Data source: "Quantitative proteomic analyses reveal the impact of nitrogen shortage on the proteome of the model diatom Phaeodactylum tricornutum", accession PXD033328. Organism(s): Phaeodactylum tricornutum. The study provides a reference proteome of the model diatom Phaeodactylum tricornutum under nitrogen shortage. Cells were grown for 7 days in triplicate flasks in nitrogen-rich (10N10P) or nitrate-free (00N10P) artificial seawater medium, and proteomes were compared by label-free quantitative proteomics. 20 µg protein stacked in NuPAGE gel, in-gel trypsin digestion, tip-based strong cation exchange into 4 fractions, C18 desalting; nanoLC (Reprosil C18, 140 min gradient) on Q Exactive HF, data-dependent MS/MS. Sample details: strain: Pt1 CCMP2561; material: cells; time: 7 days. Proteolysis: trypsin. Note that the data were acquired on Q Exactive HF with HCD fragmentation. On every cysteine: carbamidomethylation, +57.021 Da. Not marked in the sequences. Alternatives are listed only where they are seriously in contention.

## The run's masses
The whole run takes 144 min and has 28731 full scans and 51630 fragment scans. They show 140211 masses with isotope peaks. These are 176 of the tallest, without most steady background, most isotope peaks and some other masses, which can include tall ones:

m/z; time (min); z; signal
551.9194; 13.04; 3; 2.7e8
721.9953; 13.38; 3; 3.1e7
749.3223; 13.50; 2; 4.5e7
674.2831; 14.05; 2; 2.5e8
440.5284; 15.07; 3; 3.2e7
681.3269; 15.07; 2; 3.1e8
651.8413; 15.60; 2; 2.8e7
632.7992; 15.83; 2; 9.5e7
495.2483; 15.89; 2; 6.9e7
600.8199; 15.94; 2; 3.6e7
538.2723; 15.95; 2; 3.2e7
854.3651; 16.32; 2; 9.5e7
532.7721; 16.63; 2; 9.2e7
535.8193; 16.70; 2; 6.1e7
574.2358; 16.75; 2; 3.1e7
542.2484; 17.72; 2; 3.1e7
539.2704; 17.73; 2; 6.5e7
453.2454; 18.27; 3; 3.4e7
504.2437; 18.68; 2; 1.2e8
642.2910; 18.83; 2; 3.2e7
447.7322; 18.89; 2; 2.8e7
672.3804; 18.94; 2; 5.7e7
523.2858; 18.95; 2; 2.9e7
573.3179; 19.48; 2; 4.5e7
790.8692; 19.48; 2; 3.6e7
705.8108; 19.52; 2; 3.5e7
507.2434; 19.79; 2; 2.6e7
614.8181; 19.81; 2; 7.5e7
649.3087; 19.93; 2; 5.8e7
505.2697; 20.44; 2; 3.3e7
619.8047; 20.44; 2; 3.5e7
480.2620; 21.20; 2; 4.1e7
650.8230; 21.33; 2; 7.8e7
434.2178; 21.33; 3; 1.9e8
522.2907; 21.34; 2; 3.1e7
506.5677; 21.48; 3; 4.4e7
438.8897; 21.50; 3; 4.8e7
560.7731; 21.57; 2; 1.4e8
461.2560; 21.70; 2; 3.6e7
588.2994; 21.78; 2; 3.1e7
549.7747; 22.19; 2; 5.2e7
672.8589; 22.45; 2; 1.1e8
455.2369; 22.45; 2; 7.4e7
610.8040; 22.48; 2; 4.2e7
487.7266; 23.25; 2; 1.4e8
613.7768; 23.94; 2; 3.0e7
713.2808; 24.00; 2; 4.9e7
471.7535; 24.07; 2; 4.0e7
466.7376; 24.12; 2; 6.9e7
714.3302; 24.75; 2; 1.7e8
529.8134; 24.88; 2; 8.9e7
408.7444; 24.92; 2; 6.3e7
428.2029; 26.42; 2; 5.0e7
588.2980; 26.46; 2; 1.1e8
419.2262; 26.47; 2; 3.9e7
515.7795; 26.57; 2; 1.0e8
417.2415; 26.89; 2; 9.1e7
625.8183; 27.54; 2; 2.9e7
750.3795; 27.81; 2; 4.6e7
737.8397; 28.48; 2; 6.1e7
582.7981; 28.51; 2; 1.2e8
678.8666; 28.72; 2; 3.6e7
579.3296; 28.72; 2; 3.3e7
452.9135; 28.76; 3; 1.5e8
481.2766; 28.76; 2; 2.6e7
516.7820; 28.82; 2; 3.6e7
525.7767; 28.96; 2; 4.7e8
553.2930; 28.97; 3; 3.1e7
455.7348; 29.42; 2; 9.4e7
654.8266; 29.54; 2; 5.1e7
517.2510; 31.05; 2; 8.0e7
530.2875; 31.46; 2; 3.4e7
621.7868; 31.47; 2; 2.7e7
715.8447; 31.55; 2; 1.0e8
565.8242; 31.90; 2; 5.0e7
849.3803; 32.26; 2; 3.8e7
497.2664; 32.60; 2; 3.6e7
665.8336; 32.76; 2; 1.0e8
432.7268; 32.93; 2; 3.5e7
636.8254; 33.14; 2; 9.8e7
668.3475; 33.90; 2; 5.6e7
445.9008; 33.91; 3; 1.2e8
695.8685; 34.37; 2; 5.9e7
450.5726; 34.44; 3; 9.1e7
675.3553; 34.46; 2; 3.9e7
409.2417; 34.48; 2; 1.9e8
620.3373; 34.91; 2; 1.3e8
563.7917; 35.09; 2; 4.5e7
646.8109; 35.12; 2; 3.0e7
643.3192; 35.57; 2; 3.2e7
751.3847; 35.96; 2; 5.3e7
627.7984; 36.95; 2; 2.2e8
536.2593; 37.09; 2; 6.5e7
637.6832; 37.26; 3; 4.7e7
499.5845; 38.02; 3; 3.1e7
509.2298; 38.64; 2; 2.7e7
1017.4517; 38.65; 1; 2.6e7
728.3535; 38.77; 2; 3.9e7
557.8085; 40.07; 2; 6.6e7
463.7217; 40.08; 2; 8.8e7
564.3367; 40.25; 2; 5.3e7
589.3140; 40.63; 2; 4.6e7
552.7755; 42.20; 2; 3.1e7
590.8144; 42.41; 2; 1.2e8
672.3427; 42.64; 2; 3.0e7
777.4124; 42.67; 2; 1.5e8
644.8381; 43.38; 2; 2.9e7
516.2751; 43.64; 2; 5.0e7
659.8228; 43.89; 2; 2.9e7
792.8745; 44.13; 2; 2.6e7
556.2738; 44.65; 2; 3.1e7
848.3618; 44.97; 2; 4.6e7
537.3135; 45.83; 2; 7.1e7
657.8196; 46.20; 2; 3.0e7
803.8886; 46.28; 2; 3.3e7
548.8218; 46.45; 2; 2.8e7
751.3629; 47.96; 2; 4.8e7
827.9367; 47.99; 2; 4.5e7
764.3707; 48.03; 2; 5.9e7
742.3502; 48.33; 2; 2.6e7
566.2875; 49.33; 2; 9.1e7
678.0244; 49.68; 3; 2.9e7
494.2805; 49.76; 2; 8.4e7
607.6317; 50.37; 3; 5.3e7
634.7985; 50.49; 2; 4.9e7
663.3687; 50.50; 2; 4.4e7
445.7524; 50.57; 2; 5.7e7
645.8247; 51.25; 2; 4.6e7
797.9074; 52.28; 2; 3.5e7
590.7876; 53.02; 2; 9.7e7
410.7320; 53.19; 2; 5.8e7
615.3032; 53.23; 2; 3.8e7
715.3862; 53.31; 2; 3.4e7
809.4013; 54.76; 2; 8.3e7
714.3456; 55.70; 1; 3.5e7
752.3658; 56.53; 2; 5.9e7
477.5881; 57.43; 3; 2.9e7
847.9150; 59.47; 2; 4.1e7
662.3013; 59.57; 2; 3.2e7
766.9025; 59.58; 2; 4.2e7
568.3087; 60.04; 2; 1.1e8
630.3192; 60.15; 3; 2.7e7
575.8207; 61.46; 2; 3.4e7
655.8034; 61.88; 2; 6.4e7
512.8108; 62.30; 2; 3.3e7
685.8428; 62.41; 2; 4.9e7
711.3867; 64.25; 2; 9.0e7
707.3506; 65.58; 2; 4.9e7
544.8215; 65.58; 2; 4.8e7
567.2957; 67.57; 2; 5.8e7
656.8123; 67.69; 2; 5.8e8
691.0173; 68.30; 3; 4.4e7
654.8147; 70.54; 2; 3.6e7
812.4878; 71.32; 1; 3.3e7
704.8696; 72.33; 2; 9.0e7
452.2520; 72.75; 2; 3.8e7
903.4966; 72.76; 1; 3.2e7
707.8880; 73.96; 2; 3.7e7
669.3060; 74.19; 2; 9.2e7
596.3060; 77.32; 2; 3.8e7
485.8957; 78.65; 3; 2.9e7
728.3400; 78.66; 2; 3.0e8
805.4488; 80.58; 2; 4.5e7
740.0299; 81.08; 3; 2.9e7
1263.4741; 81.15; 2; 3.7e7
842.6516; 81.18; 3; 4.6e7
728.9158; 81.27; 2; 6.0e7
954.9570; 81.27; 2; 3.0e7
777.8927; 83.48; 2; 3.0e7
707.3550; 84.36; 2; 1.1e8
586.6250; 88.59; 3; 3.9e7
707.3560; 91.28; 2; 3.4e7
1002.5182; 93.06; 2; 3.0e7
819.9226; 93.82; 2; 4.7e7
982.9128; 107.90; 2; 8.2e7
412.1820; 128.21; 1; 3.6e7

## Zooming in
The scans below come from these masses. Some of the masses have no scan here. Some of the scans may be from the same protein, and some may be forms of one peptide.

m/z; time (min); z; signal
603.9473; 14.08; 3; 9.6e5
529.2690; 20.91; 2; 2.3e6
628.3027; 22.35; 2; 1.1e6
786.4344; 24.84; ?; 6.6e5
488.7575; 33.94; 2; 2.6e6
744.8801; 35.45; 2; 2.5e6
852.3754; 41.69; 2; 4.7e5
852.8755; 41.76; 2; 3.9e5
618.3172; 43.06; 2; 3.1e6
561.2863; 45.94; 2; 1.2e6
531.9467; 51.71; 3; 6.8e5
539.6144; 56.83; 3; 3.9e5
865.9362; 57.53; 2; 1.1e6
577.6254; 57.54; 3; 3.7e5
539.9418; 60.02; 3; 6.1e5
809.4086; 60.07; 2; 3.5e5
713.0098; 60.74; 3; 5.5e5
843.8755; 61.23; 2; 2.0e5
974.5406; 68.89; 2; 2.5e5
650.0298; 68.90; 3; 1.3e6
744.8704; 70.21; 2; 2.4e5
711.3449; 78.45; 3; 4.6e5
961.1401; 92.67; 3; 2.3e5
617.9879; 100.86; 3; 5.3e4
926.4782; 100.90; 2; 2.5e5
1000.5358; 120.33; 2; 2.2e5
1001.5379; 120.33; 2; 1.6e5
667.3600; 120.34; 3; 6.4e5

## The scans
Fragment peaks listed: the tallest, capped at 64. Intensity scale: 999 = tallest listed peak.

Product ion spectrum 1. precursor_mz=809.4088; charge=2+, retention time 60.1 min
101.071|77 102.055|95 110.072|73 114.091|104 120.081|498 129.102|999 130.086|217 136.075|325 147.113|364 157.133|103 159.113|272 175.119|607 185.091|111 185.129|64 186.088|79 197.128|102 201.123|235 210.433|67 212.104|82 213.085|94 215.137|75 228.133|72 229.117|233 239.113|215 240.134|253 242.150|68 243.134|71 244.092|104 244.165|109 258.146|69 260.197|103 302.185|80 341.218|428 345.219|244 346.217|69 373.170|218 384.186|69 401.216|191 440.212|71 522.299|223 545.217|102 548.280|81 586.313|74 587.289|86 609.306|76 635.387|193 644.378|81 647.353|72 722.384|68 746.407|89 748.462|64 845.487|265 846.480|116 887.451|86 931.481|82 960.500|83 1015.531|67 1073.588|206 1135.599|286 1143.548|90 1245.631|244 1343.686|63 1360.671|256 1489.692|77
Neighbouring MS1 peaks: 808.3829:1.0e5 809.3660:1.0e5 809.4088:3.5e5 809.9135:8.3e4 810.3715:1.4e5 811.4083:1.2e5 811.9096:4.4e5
Peaks accounted for:
* 175.12 = y1 +R
* 401.22 = y3 +PE
* 548.28 = y4 +F
* 647.35 = y5 +V
* 746.41 = y6 +V
* 845.49 = y7 +V
* 960.50 = y8 +D
* 1073.59 = y9 +L
* 1245.63 = y11 +GD
* 1360.67 = y12 +N[+0.9840]
* 1489.69 = y13 +E
* 258.15 = b2 +KE
* 373.17 = b3 +N[+0.9840]
* 545.22 = b5 +GD
* 609.31 = b11^2
* 384.19 = y3-17
* 586.31 = y10-17^2
* 240.13 = b2-18
* 102.06 = E immonium
* 120.08 = F immonium
Hits:
1) KEN[+0.9840]GDLDVVVFPER | 99%
Source protein: propionyl-CoA carboxylase (PHATRDRAFT_51245, B7GCL6)

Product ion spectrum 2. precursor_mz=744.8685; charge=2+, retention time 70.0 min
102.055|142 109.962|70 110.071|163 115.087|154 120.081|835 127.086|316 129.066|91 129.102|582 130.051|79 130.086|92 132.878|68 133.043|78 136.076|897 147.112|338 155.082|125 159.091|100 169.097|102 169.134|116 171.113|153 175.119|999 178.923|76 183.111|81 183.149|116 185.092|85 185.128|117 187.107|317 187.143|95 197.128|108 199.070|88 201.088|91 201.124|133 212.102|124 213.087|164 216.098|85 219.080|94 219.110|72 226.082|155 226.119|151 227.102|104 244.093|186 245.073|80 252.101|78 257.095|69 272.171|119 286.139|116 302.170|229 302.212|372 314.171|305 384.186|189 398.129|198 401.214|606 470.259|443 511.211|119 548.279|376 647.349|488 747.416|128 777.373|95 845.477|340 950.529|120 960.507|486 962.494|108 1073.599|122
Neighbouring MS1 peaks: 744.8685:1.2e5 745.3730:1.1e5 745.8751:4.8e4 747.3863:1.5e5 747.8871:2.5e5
Against scan 1, this peptide measures about 129.08 Da lighter. The peaks in common include that scan's y1, y3, y4, y5, y7, y8 and y9. Shifted by that mass: scan 1's b3 to 244.09 (b2 here).
Peaks accounted for:
* 175.12 = y1 +R
* 401.21 = y3 +PE
* 548.28 = y4 +F
* 647.35 = y5 +V
* 845.48 = y7 +VV
* 960.51 = y8 +D
* 1073.60 = y9 +L
* 244.09 = b2 +EN
* 384.19 = y3-17
* 226.08 = b2-18
* 398.13 = b4-18
* 511.21 = b5-18
* 102.06 = a1
* 216.10 = a2
* 227.10 = int. PE
* 286.14 = int. GDL
* 314.17 = int. DVV
* 120.08 = F immonium
Hits:
1) ENGDLDVVVFPER | 99%
Source protein: propionyl-CoA carboxylase (PHATRDRAFT_51245, B7GCL6)

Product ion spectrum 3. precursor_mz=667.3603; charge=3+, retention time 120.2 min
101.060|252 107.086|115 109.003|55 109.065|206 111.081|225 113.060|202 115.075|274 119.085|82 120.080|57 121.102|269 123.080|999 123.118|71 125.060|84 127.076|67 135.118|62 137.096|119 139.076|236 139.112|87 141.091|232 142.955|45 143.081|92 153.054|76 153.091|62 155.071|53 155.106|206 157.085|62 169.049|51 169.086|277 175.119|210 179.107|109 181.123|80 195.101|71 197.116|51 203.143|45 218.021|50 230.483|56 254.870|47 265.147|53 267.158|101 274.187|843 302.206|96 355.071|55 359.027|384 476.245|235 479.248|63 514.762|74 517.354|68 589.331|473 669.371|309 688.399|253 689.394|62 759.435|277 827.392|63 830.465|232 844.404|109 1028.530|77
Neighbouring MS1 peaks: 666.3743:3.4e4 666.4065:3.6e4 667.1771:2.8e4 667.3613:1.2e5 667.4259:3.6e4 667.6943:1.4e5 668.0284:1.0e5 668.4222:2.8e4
Peaks accounted for:
* 175.12 = y1 +R
* 274.19 = y2 +V
* 476.25 = y4 +SD
* 589.33 = y5 +I
* 688.40 = y6 +V
* 759.44 = y7 +A
* 830.47 = y8 +A
* 844.40 = b8
* 1028.53 = b10 +LA
Hits:
1) LGTSDLQELAAAAAVISDVR | 90%
Source protein: propionyl-CoA carboxylase (PHATRDRAFT_51245, B7GCL6)

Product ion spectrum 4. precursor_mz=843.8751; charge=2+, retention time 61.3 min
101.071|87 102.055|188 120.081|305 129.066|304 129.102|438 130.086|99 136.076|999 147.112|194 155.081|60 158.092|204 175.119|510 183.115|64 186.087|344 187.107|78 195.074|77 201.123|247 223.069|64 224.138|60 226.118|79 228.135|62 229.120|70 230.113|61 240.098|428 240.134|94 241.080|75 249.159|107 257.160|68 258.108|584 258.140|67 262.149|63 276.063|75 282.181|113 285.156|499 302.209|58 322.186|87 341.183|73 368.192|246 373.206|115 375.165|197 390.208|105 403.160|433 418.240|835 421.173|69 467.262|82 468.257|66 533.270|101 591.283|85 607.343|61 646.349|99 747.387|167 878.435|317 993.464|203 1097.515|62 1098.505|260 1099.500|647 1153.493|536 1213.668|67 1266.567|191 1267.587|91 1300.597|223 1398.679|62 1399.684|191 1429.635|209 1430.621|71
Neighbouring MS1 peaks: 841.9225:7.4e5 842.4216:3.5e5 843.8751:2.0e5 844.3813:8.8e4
Peaks accounted for:
* 175.12 = y1 +R
* 262.15 = y2 +S
* 418.24 = y4 +GV
* 533.27 = y5 +D
* 646.35 = y6 +I
* 747.39 = y7 +T
* 878.44 = y8 +M
* 993.46 = y9 +D
* 1153.49 = y10 +C
* 1266.57 = y11 +L
* 1429.64 = y12 +Y
* 258.11 = b2 +EQ
* 421.17 = b3 +Y
* 158.09 = y1-17
* 240.10 = b2-18
* 241.08 = b2-17
* 403.16 = b3-18
* 102.06 = a1
* 230.11 = a2
* 187.11 = int. VS
* 201.12 = int. ID-28
* 229.12 = int. ID
* 276.06 = int. CD
* 101.07 = Q immonium
* 136.08 = Y immonium
Hits:
1) EQYLCDMTIDGVSR | 99%
Source protein: propionyl-CoA carboxylase (PHATRDRAFT_51245, B7GCL6)

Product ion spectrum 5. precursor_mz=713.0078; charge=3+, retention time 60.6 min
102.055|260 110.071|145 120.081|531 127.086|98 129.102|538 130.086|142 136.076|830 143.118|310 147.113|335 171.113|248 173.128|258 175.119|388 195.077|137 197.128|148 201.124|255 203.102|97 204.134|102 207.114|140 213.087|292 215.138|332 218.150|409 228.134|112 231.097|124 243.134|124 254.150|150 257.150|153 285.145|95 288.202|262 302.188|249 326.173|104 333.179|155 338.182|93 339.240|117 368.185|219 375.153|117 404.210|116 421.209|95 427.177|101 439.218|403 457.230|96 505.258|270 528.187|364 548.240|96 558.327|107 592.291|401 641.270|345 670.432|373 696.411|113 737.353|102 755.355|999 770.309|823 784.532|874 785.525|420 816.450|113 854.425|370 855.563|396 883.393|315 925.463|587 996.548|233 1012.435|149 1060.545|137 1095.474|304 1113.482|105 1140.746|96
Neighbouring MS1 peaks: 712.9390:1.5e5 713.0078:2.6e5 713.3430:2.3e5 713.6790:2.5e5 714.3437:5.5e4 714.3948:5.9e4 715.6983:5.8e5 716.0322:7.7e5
Peaks accounted for:
* 147.11 = y1 +K
* 218.15 = y2 +A
* 333.18 = y3 +D
* 404.21 = y4 +A
* 505.26 = y5 +T
* 592.29 = y6 +S
* 755.36 = y7 +Y
* 854.43 = y8 +V
* 925.46 = y9 +A
* 528.19 = b4
* 641.27 = b5 +L
* 770.31 = b6 +E
* 883.39 = b7 +I
* 1012.44 = b8 +E
* 1113.48 = b9 +T
* 129.10 = y1-18
* 130.09 = y1-17
* 201.12 = y2-17
* 737.35 = y7-18
* 1095.47 = b9-18
* 548.24 = b9-18^2
* 143.12 = int. VA-28
* 171.11 = int. VA
* 203.10 = int. ET-28
* 213.09 = int. ET-18
* 215.14 = int. EL-28
* 231.10 = int. ET
* 243.13 = int. EL
* 421.21 = int. AVYS
* 102.06 = E immonium
* 110.07 = H immonium
* 136.08 = Y immonium
Hits:
1) TCHELEIETVAVYSTADAK | 99%
Source protein: propionyl-CoA carboxylase (PHATRDRAFT_51245, B7GCL6)

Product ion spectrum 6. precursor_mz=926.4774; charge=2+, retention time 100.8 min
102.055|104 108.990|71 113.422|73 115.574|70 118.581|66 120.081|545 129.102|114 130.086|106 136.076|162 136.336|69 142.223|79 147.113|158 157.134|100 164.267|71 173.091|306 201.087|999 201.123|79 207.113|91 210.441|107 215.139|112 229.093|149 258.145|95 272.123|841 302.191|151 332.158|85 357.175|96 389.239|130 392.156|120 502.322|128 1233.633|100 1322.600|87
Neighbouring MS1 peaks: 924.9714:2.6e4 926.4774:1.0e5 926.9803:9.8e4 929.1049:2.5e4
Peaks accounted for:
* 147.11 = y1 +K
* 389.24 = y3 +LE
* 502.32 = y4 +L
* 1233.63 = y10
* 201.09 = b2 +AE
* 272.12 = b3 +A
* 129.10 = y1-18
* 130.09 = y1-17
* 258.15 = y2-18
* 173.09 = a2
* 201.12 = int. LS
* 229.09 = int. NN
* 357.18 = int. DQL
* 102.06 = E immonium
* 120.08 = F immonium
Hits:
1) AEALSFFNNDQLLLEK | 90%
Source protein: propionyl-CoA carboxylase (PHATRDRAFT_51245, B7GCL6)

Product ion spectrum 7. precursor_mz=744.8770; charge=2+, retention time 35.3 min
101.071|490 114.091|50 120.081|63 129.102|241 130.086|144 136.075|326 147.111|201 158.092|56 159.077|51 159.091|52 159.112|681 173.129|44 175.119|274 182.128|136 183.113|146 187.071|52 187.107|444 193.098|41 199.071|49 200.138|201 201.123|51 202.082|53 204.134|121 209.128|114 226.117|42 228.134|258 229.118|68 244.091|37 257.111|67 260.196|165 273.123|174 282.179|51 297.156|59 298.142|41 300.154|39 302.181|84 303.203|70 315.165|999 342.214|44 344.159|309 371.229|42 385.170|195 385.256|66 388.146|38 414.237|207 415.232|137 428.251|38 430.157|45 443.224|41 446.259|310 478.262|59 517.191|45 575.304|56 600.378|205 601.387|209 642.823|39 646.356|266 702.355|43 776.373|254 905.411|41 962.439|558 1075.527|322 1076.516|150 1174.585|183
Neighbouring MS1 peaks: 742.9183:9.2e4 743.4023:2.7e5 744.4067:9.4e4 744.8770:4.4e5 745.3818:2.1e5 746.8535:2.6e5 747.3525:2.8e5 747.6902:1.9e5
Peaks accounted for:
* 147.11 = y1 +K
* 260.20 = y2 +L
* 446.26 = y4 +GE
* 575.30 = y5 +E
* 776.37 = y7 +SN
* 905.41 = y8 +E
* 962.44 = y9 +G
* 1075.53 = y10 +L
* 1174.59 = y11 +V
* 187.11 = b2 +SV
* 315.17 = b3 +Q
* 414.24 = b4 +V
* 129.10 = y1-18
* 130.09 = y1-17
* 371.23 = y3-18
* 428.25 = y4-18
* 642.82 = y12-18^2
* 297.16 = b3-18
* 298.14 = b3-17
* 159.11 = a2
* 159.08 = int. GE-28
* 187.07 = int. GE
* 200.14 = int. VQ-28
* 202.08 = int. SN
* 228.13 = int. VQ
* 244.09 = int. NE
* 300.15 = int. LGE
* 388.15 = int. GESN
* 430.16 = int. NEGE
* 101.07 = Q immonium
Hits:
1) SVQVLGESNEGELK | 99%
Source protein: propionyl-CoA carboxylase (PHATRDRAFT_51245, B7GCL6)

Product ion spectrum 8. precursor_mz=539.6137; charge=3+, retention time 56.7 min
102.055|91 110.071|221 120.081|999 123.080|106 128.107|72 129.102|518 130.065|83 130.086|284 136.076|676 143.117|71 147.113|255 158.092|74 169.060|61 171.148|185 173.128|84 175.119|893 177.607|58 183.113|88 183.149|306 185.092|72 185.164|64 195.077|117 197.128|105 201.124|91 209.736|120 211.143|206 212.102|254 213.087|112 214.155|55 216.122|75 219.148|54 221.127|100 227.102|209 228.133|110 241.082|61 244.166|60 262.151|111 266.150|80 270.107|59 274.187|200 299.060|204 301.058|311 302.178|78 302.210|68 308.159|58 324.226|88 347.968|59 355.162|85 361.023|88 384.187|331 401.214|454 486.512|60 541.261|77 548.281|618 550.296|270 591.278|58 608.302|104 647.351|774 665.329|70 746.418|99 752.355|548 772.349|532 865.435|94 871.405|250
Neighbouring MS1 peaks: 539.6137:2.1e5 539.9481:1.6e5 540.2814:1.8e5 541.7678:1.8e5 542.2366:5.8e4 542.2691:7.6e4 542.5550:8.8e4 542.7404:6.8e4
Relative to scan 1, the neutral mass is about 0.98 Da lighter. Shared peaks include that scan's y1, y3, y4, y5 and y6.
Peaks accounted for:
* 175.12 = y1 +R
* 401.21 = y3 +PE
* 548.28 = y4 +F
* 647.35 = y5 +V
* 746.42 = y6 +V
* 772.35 = b7
* 871.41 = b8 +V
* 158.09 = y1-17
* 384.19 = y3-17
* 355.16 = b3-17
* 102.06 = E immonium
* 120.08 = F immonium
Hits:
1) KENGDLDVVVFPER | 90%
Source protein: propionyl-CoA carboxylase (PHATRDRAFT_51245, B7GCL6)
Likely co-fragmented peptide: NPLSDFEVR [z=2] - b2 212.10, y2 274.19, y4 550.30, y5 665.33, y6 752.36, y7 865.44

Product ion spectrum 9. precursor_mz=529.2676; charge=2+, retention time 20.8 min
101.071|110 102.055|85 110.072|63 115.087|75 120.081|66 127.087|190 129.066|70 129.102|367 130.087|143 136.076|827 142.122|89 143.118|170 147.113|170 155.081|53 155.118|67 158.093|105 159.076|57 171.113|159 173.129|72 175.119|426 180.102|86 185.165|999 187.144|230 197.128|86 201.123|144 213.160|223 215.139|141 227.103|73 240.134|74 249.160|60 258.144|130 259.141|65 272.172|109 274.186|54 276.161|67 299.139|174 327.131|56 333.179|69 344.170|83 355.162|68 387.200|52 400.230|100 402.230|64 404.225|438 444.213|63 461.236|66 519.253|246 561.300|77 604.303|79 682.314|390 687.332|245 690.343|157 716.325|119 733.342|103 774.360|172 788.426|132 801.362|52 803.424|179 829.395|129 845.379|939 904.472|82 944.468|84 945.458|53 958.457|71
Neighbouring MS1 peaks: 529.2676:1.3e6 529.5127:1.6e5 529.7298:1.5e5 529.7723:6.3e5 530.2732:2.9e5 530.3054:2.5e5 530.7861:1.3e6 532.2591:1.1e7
Peaks accounted for:
* 175.12 = y1 +R
* 404.23 = y3 +QT
* 519.25 = y4 +D
* 682.31 = y5 +Y
* 845.38 = y6 +Y
* 958.46 = y7 +I
* 213.16 = b2 +VI
* 158.09 = y1-17
* 259.14 = y2-17
* 387.20 = y3-17
* 185.17 = a2
* 101.07 = Q immonium
* 136.08 = Y immonium
Hits:
1) VIYYDQTR | 99%
Source protein: propionyl-CoA carboxylase (PHATRDRAFT_51245, B7GCL6)
Likely co-fragmented peptide: LGLSPEQGEK [z=2] - y1 147.11, b2 171.11, y3 333.18, y4 461.24, y6 687.33, y7 774.36, y9 944.47

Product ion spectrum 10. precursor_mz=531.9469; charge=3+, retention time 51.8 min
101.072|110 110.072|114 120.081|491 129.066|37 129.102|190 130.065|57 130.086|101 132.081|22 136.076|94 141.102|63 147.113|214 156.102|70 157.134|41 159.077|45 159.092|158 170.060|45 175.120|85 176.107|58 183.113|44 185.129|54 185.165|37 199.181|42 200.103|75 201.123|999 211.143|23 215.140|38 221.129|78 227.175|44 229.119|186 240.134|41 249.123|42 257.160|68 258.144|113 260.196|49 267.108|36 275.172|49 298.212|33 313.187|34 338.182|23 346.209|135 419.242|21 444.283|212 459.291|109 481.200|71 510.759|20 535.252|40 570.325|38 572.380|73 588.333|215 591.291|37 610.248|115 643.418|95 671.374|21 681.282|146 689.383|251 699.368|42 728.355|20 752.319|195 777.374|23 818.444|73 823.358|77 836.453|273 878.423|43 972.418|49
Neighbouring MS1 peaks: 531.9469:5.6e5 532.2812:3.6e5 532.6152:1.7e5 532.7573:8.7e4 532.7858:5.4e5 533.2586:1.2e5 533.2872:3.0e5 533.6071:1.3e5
Peaks accounted for:
* 147.11 = y1 +K
* 275.17 = y2 +Q
* 346.21 = y3 +A
* 459.29 = y4 +L
* 572.38 = y5 +L
* 643.42 = y6 +A
* 481.20 = b4
* 610.25 = b5 +E
* 681.28 = b6 +A
* 752.32 = b7 +A
* 823.36 = b8 +A
* 129.10 = y1-18
* 130.09 = y1-17
* 257.16 = y2-18
* 258.14 = y2-17
* 298.21 = int. ALL
* 313.19 = int. QAL
* 101.07 = Q immonium
* 110.07 = H immonium
Hits:
1) DDIHEAAAQALLAQK | 99%
Source protein: propionyl-CoA carboxylase (PHATRDRAFT_51245, B7GCL6)

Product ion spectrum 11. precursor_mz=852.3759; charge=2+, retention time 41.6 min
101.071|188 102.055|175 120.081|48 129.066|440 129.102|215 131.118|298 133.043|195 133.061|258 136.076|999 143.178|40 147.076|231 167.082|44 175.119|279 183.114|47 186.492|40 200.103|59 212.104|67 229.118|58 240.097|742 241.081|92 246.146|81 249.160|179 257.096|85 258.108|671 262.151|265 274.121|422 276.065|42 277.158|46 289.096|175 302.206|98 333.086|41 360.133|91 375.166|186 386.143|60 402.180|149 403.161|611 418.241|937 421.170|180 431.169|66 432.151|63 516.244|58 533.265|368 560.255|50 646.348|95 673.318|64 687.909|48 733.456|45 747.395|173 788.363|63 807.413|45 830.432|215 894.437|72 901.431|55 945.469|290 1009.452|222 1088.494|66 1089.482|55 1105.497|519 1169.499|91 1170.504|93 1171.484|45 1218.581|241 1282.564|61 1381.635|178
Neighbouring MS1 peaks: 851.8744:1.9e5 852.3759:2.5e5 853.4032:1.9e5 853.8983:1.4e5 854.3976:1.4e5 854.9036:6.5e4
Peaks accounted for:
* 175.12 = y1 +R
* 262.15 = y2 +S
* 418.24 = y4 +GV
* 533.27 = y5 +D
* 646.35 = y6 +I
* 747.40 = y7 +T
* 894.44 = y8 +M[+15.9949]
* 1009.45 = y9 +D
* 1169.50 = y10 +C
* 1282.56 = y11 +L
* 258.11 = b2 +EQ
* 421.17 = b3 +Y
* 1170.50 = b9
* 830.43 = y8-64
* 945.47 = y9-64
* 1105.50 = y10-64
* 1218.58 = y11-64
* 1381.64 = y12-64
* 240.10 = b2-18
* 241.08 = b2-17
* 403.16 = b3-18
* 516.24 = b4-18
* 102.06 = a1
* 229.12 = int. ID
* 274.12 = int. LC
* 276.07 = int. CD
* 101.07 = Q immonium
* 133.04 = C(cam) immonium
* 136.08 = Y immonium
Hits:
1) EQYLCDM[+15.9949]TIDGVSR via the M+1 peak | 99%
Source protein: propionyl-CoA carboxylase (PHATRDRAFT_51245, B7GCL6)

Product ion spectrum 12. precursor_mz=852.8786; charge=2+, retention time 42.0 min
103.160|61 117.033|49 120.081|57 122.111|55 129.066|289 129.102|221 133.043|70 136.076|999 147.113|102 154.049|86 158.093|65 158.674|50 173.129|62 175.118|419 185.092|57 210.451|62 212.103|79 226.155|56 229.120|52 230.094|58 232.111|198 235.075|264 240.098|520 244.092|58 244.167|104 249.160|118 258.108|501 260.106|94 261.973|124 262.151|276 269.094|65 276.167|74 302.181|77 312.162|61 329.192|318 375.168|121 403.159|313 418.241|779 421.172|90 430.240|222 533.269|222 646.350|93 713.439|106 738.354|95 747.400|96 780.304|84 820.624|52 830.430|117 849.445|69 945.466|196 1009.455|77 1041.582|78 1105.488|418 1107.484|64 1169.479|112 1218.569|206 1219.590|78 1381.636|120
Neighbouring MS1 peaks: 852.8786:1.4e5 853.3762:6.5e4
Peaks accounted for:
* 175.12 = y1 +R
* 262.15 = y2 +S
* 418.24 = y4 +GV
* 533.27 = y5 +D
* 646.35 = y6 +I
* 747.40 = y7 +T
* 1009.46 = y9 +DM[+15.9949]
* 258.11 = b2 +EQ
* 421.17 = b3 +Y
* 158.09 = y1-17
* 945.47 = y9-64
* 1105.49 = y10-64
* 1381.64 = y12-64
* 240.10 = b2-18
* 403.16 = b3-18
* 229.12 = int. ID
* 133.04 = C(cam) immonium
* 136.08 = Y immonium
Hits:
1) EQYLCDM[+15.9949]TIDGVSR via the M+2 peak | 99%
Source protein: propionyl-CoA carboxylase (PHATRDRAFT_51245, B7GCL6)

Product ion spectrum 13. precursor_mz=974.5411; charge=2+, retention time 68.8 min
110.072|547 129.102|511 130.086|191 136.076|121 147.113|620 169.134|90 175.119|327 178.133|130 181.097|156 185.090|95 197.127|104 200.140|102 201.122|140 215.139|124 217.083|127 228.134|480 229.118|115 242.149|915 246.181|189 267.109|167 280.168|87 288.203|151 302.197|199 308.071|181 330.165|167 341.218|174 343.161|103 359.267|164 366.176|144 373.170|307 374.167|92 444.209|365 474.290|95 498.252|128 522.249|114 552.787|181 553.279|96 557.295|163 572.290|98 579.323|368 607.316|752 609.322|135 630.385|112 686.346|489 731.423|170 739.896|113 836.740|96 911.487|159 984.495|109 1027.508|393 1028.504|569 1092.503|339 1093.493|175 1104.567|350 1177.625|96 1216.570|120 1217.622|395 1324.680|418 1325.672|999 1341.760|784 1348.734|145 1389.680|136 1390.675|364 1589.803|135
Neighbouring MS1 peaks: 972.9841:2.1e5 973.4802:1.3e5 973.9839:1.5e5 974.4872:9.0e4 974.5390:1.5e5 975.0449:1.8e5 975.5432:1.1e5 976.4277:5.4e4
Peaks accounted for:
* 147.11 = y1 +K
* 246.18 = y2 +V
* 359.27 = y3 +L
* 474.29 = y4 +D
* 630.39 = y6 +GV
* 731.42 = y7 +T
* 1341.76 = y13
* 242.15 = b2 +LQ
* 341.22 = b3 +V
* 607.32 = b5 +EH
* 1104.57 = b10
* 552.79 = b10^2
* 609.32 = b11^2 +I
* 1589.80 = b15
* 129.10 = y1-18
* 130.09 = y1-17
* 579.32 = a5
* 330.17 = int. VTE
* 366.18 = int. VEH
* 373.17 = int. TGVD
* 498.25 = int. PVTEA
* 110.07 = H immonium
Hits:
1) LQVEHPVTEAITGVDLVK | 99%
Source protein: propionyl-CoA carboxylase (PHATRDRAFT_51245, B7GCL6)

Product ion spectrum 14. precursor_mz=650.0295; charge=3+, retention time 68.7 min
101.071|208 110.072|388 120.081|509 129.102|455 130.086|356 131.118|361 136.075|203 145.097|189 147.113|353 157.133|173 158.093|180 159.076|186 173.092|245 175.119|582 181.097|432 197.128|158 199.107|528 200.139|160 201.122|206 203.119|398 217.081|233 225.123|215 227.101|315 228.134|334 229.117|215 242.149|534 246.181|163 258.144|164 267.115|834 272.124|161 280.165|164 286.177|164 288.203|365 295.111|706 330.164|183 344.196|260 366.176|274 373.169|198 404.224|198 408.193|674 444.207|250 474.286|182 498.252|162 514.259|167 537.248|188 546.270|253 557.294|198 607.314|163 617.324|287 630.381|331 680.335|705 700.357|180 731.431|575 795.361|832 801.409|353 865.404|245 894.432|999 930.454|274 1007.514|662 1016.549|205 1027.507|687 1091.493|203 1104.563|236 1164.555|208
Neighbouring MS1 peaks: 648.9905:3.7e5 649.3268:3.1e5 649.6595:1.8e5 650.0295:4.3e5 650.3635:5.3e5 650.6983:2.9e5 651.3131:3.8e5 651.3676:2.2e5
The same neutral mass as scan 13, in a different charge state and at about the same time. The peaks in common include that scan's b2, b5, b10, y1, y2, y4, y6 and y7.
Peaks accounted for:
* 147.11 = y1 +K
* 246.18 = y2 +V
* 474.29 = y4 +DL
* 630.38 = y6 +GV
* 731.43 = y7 +T
* 242.15 = b2 +LQ
* 607.31 = b5 +VEH
* 1104.56 = b10
* 129.10 = y1-18
* 130.09 = y1-17
* 225.12 = b2-17
* 101.07 = Q immonium
* 110.07 = H immonium
Hits:
1) LQVEHPVTEAITGVDLVK | 90%
Source protein: propionyl-CoA carboxylase (PHATRDRAFT_51245, B7GCL6)
Likely co-fragmented peptide: TDLNLPTVPETM[+15.9949]AEEIR [z=3] - y1 175.12, b2 217.08, y2 288.20, b3 330.16, b4 444.21, b5 557.29, y5 617.32, y7 865.40

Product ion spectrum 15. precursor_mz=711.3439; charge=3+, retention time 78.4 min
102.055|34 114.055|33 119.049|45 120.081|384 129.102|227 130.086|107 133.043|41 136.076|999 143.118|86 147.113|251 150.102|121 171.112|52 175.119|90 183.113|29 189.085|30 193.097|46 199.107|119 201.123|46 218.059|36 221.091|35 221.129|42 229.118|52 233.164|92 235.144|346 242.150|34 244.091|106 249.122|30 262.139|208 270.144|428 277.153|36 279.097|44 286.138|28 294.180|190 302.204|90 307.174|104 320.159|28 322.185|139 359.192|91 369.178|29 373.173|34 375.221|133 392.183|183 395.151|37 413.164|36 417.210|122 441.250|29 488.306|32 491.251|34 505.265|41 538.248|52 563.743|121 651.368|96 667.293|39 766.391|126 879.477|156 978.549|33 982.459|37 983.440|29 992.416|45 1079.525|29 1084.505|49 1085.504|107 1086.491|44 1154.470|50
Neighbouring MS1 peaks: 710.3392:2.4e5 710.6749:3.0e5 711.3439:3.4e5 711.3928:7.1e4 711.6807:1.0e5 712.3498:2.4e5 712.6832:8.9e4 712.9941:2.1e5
Peaks accounted for:
* 147.11 = y1 +K
* 262.14 = y2 +D
* 375.22 = y3 +L
* 488.31 = y4 +I
* 651.37 = y5 +Y
* 766.39 = y6 +D
* 879.48 = y7 +I
* 978.55 = y8 +V
* 129.10 = b2^2 +KK
* 1154.47 = b10
* 130.09 = y1-17
* 320.16 = int. GYV
* 491.25 = int. YVID
* 505.27 = int. IDYI
* 102.06 = E immonium
* 133.04 = C(cam) immonium
* 136.08 = Y immonium
Hits:
1) KKDDETGCGYVIDYILDK | 99%
Source protein: phosphogluconate dehydrogenase (NADP(+)-dependent, decarboxylating) (PTTT1_LOCUS6543, A0A8J9RZK2)

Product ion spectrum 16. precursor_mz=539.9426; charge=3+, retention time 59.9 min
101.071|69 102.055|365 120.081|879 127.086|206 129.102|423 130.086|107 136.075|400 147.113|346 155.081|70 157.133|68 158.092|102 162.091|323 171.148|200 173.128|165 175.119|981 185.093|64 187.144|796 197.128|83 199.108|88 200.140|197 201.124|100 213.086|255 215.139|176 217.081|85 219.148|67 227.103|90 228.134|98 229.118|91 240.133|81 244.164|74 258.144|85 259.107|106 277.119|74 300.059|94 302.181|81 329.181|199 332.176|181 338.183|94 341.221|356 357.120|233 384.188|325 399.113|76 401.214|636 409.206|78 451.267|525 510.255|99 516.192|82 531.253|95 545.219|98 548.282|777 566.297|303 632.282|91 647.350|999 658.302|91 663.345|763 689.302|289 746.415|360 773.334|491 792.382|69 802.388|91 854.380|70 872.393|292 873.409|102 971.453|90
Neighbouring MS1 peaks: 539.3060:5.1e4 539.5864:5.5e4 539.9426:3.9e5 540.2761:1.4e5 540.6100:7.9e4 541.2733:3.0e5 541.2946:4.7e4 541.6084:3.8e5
Same neutral mass as scan 1, in a different charge state and at about the same time. Recurring here: scan 1's b2, b5, y1, y3, y4, y5 and y6.
Peaks accounted for:
* 175.12 = y1 +R
* 401.21 = y3 +PE
* 548.28 = y4 +F
* 647.35 = y5 +V
* 746.42 = y6 +V
* 258.14 = b2 +KE
* 545.22 = b5 +N[+0.9840]GD
* 658.30 = b6 +L
* 773.33 = b7 +D
* 872.39 = b8 +V
* 971.45 = b9 +V
* 158.09 = y1-17
* 384.19 = y3-17
* 531.25 = y4-17
* 240.13 = b2-18
* 854.38 = b8-18
* 199.11 = int. PE-28
* 201.12 = int. DL-28
* 227.10 = int. PE
* 229.12 = int. DL
* 102.06 = E immonium
* 120.08 = F immonium
Hits:
1) KEN[+0.9840]GDLDVVVFPER | 95%
Source protein: propionyl-CoA carboxylase (PHATRDRAFT_51245, B7GCL6)

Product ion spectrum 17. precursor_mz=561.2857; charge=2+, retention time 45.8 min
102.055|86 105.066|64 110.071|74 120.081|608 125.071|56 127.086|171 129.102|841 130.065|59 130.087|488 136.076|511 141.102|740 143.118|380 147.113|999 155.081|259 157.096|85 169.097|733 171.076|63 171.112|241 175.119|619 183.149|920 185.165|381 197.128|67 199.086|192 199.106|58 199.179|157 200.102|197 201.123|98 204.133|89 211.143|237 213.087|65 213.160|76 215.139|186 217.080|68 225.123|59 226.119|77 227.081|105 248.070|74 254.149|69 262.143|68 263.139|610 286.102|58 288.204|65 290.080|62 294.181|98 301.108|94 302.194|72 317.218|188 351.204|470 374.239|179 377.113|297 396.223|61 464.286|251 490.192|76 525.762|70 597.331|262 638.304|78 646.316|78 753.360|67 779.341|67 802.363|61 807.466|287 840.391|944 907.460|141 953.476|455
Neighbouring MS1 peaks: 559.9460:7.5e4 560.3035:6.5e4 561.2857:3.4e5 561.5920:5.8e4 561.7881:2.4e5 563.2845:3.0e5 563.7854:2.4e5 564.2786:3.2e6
Peaks accounted for:
* 147.11 = y1 +K
* 294.18 = y2 +F
* 351.20 = y3 +G
* 464.29 = y4 +I
* 753.36 = y6 +CE
* 840.39 = y7 +S
* 953.48 = y8 +I
* 525.76 = y9^2 +P
* 169.10 = b2 +AP
* 129.10 = y1-18
* 130.09 = y1-17
* 141.10 = a2
* 377.11 = int. SCE
* 102.06 = E immonium
* 120.08 = F immonium
Hits:
1) APISCEIGFK | 99%
Source protein: Uncharacterized protein (PTTT1_LOCUS23219, A0A8J9X6T4)

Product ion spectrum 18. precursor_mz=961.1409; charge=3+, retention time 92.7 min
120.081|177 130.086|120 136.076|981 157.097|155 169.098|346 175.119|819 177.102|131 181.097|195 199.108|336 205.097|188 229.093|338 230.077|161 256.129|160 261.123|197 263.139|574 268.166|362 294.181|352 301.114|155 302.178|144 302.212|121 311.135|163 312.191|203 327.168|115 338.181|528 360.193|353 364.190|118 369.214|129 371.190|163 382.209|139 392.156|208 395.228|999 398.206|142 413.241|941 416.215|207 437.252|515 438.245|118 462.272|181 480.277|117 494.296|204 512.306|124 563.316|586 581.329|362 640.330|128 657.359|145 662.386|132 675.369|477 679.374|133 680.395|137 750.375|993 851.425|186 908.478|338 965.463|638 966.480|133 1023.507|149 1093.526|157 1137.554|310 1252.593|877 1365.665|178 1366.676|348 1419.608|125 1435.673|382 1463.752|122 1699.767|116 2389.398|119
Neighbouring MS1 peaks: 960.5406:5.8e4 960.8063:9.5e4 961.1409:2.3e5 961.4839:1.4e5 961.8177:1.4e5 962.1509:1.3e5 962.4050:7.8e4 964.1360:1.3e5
Peaks accounted for:
* 175.12 = y1 +R
* 437.25 = y3 +YV
* 327.17 = y5^2 +ES
* 750.38 = y6 +P
* 851.43 = y7 +T
* 965.46 = y8 +N
* 1093.53 = y9 +Q
* 1435.67 = y13
* 205.10 = b2 +GF
* 177.10 = a2
* 256.13 = int. TGP
* 268.17 = int. GPL
* 360.19 = int. PYV
* 369.21 = int. TGPL
* 395.23 = int. PLSP
* 657.36 = int. PLSPYV
* 120.08 = F immonium
* 136.08 = Y immonium
Hits:
1) GFLPSTGPLSPYVEPSSAQNTPESYVR via the M+1 peak | 90%
Source protein: propionyl-CoA carboxylase (PHATRDRAFT_51245, B7GCL6)

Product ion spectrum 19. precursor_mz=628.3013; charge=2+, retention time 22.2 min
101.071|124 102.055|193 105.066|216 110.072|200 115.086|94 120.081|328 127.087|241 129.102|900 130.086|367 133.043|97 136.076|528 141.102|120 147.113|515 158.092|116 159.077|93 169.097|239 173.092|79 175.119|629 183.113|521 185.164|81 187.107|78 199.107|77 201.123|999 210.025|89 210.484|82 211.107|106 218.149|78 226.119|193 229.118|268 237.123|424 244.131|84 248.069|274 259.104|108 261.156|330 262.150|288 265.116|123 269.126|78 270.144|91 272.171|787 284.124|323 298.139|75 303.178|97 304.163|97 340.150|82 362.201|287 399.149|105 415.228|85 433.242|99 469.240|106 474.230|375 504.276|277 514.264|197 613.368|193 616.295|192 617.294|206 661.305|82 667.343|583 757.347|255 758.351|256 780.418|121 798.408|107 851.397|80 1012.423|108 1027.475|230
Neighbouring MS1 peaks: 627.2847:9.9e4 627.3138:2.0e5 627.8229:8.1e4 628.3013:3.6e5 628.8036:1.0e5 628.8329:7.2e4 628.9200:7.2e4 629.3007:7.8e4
Peaks accounted for:
* 147.11 = y1 +K
* 261.16 = y2 +N
* 362.20 = y3 +T
* 433.24 = y4 +A
* 504.28 = y5 +A
* 667.34 = y6 +Y
* 780.42 = y7 +I
* 1027.48 = y9 +SC
* 229.12 = b2 +EV
* 129.10 = y1-18
* 130.09 = y1-17
* 244.13 = y2-17
* 415.23 = y4-18
* 211.11 = b2-18
* 298.14 = b3-18
* 102.06 = a1
* 201.12 = a2
* 133.04 = C(cam) immonium
* 136.08 = Y immonium
Hits:
1) EVSCIYAATNK | 99%
Source protein: Mitochondrial import inner membrane translocase subunit (PTTT1_LOCUS31298, A0A8J9TFU7)

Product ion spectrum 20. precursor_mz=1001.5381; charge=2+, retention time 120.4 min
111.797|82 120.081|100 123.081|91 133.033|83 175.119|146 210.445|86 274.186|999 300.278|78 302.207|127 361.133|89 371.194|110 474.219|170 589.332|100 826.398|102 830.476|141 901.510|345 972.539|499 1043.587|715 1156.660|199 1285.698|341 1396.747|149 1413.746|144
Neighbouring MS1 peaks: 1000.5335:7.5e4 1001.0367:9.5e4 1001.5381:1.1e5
Peaks accounted for:
* 175.12 = y1 +R
* 274.19 = y2 +V
* 589.33 = y5 +ISD
* 830.48 = y8 +AAV
* 901.51 = y9 +A
* 972.54 = y10 +A
* 1043.59 = y11 +A
* 1156.66 = y12 +L
* 1285.70 = y13 +E
* 1413.75 = y14 +Q
* 474.22 = b5
* 1396.75 = y14-17
* 826.40 = b8-18
* 361.13 = int. GTSD
* 371.19 = int. LQE
Hits:
1) LGTSDLQELAAAAAVISDVR via the M+2 peak | 99%
Source protein: propionyl-CoA carboxylase (PHATRDRAFT_51245, B7GCL6)

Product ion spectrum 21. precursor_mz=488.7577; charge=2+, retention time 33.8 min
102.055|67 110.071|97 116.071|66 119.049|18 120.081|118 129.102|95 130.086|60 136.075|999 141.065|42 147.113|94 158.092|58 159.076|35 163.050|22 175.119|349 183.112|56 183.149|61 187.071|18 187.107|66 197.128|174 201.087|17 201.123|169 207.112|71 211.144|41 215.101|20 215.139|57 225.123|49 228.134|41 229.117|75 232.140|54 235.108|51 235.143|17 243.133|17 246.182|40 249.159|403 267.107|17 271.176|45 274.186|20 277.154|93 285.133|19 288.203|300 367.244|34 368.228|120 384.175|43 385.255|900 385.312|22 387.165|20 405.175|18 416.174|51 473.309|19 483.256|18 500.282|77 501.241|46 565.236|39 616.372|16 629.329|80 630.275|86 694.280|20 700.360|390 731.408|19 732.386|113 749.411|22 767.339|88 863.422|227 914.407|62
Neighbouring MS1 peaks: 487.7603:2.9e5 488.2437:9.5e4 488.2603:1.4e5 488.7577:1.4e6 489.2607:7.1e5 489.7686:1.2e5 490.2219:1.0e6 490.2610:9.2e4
Peaks accounted for:
* 175.12 = y1 +R
* 288.20 = y2 +L
* 385.26 = y3 +P
* 500.28 = y4 +D
* 629.33 = y5 +E
* 700.36 = y6 +A
* 863.42 = y7 +Y
* 277.15 = b2 +IY
* 158.09 = y1-17
* 271.18 = y2-17
* 367.24 = y3-18
* 368.23 = y3-17
* 483.26 = y4-17
* 249.16 = a2
* 183.15 = int. PL-28
* 201.09 = int. AE
* 207.11 = int. YA-28
* 211.14 = int. PL
* 235.11 = int. YA
* 102.06 = E immonium
* 136.08 = Y immonium
Hits:
1) IYAEDPLR | 99%
Source protein: propionyl-CoA carboxylase (PHATRDRAFT_51245, B7GCL6)

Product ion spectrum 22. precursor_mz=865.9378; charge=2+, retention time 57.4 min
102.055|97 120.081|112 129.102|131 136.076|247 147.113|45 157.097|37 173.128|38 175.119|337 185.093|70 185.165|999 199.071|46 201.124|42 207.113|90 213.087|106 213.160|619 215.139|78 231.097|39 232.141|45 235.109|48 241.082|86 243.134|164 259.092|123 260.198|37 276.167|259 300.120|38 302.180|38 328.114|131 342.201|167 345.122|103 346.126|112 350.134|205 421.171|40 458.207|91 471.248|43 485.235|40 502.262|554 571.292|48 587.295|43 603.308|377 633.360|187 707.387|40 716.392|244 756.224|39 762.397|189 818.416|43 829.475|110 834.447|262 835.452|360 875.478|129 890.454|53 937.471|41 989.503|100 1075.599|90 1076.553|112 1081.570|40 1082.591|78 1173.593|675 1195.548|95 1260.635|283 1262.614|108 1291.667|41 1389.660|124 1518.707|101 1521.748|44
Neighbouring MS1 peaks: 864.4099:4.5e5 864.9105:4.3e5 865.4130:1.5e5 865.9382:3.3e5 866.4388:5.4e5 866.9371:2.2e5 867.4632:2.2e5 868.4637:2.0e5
Peaks accounted for:
* 175.12 = y1 +R
* 276.17 = y2 +T
* 502.26 = y4 +PE
* 603.31 = y5 +T
* 716.39 = y6 +L
* 829.48 = y7 +L
* 989.50 = y8 +C
* 1076.55 = y9 +S
* 1173.59 = y10 +P
* 587.30 = y10^2
* 1260.64 = y11 +S
* 1389.66 = y12 +E
* 1518.71 = y13 +E
* 213.16 = b2 +VI
* 342.20 = b3 +E
* 471.25 = b4 +E
* 485.24 = y4-17
* 185.17 = a2
* 157.10 = int. SP-28
* 185.09 = int. SP
* 213.09 = int. ET-18
* 215.14 = int. LT
* 231.10 = int. ET
* 241.08 = int. EE-18
* 243.13 = int. IE
* 259.09 = int. EE
* 328.11 = int. EES-18
* 345.12 = int. PSC
* 346.13 = int. EES
* 458.21 = int. PSCL
* 571.29 = int. PSCLL
* 102.06 = E immonium
Hits:
1) VIEESPSCLLTPETR | 99%
Source protein: propionyl-CoA carboxylase (PHATRDRAFT_51245, B7GCL6)

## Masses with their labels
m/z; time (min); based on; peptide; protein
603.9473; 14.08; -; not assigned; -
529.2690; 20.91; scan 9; VIYYDQTR; propionyl-CoA carboxylase (B7GCL6)
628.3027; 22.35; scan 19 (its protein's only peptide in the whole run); EVSCIYAATNK; Mitochondrial import inner membrane translocase subunit (A0A8J9TFU7) (rests on one peptide)
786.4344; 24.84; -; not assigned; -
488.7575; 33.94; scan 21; IYAEDPLR; propionyl-CoA carboxylase (B7GCL6)
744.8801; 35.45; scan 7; SVQVLGESNEGELK; propionyl-CoA carboxylase (B7GCL6)
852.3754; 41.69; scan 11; EQYLCDM[+15.9949]TIDGVSR via the M+1 peak; propionyl-CoA carboxylase (B7GCL6)
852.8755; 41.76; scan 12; EQYLCDM[+15.9949]TIDGVSR via the M+2 peak; propionyl-CoA carboxylase (B7GCL6)
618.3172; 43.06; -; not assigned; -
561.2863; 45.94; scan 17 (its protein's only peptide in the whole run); APISCEIGFK; Uncharacterized protein (A0A8J9X6T4) (rests on one peptide)
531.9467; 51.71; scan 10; DDIHEAAAQALLAQK; propionyl-CoA carboxylase (B7GCL6)
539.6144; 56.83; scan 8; KENGDLDVVVFPER; propionyl-CoA carboxylase (B7GCL6)
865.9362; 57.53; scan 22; VIEESPSCLLTPETR; propionyl-CoA carboxylase (B7GCL6)
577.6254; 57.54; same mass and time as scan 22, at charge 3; VIEESPSCLLTPETR; propionyl-CoA carboxylase (B7GCL6)
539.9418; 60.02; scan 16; KEN[+0.9840]GDLDVVVFPER; propionyl-CoA carboxylase (B7GCL6)
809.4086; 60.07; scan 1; KEN[+0.9840]GDLDVVVFPER; propionyl-CoA carboxylase (B7GCL6)
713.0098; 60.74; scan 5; TCHELEIETVAVYSTADAK; propionyl-CoA carboxylase (B7GCL6)
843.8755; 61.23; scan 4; EQYLCDMTIDGVSR; propionyl-CoA carboxylase (B7GCL6)
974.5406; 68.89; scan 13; LQVEHPVTEAITGVDLVK; propionyl-CoA carboxylase (B7GCL6)
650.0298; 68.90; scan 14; LQVEHPVTEAITGVDLVK; propionyl-CoA carboxylase (B7GCL6)
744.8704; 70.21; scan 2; ENGDLDVVVFPER; propionyl-CoA carboxylase (B7GCL6)
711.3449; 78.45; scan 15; KKDDETGCGYVIDYILDK; phosphogluconate dehydrogenase (NADP(+)-dependent, decarboxylating) (A0A8J9RZK2)
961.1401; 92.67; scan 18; GFLPSTGPLSPYVEPSSAQNTPESYVR via the M+1 peak; propionyl-CoA carboxylase (B7GCL6)
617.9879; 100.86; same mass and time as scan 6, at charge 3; AEALSFFNNDQLLLEK; propionyl-CoA carboxylase (B7GCL6)
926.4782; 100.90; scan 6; AEALSFFNNDQLLLEK; propionyl-CoA carboxylase (B7GCL6)
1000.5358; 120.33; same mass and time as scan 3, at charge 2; LGTSDLQELAAAAAVISDVR; propionyl-CoA carboxylase (B7GCL6)
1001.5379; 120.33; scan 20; LGTSDLQELAAAAAVISDVR via the M+2 peak; propionyl-CoA carboxylase (B7GCL6)
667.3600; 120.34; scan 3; LGTSDLQELAAAAAVISDVR; propionyl-CoA carboxylase (B7GCL6)

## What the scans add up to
- Scans 1, 2, 3, 4, 5, 6, 7, 8, 9, 10, 11, 12, 13, 14, 16, 18, 20, 21 and 22: 13 peptides of propionyl-CoA carboxylase (PHATRDRAFT_51245, B7GCL6). These scans cover residues 20-38, 187-202, 219-232, 243-257, 298-315, 348-382, 404-411, 469-488, 509-536 and 640-654 of its 664 residues.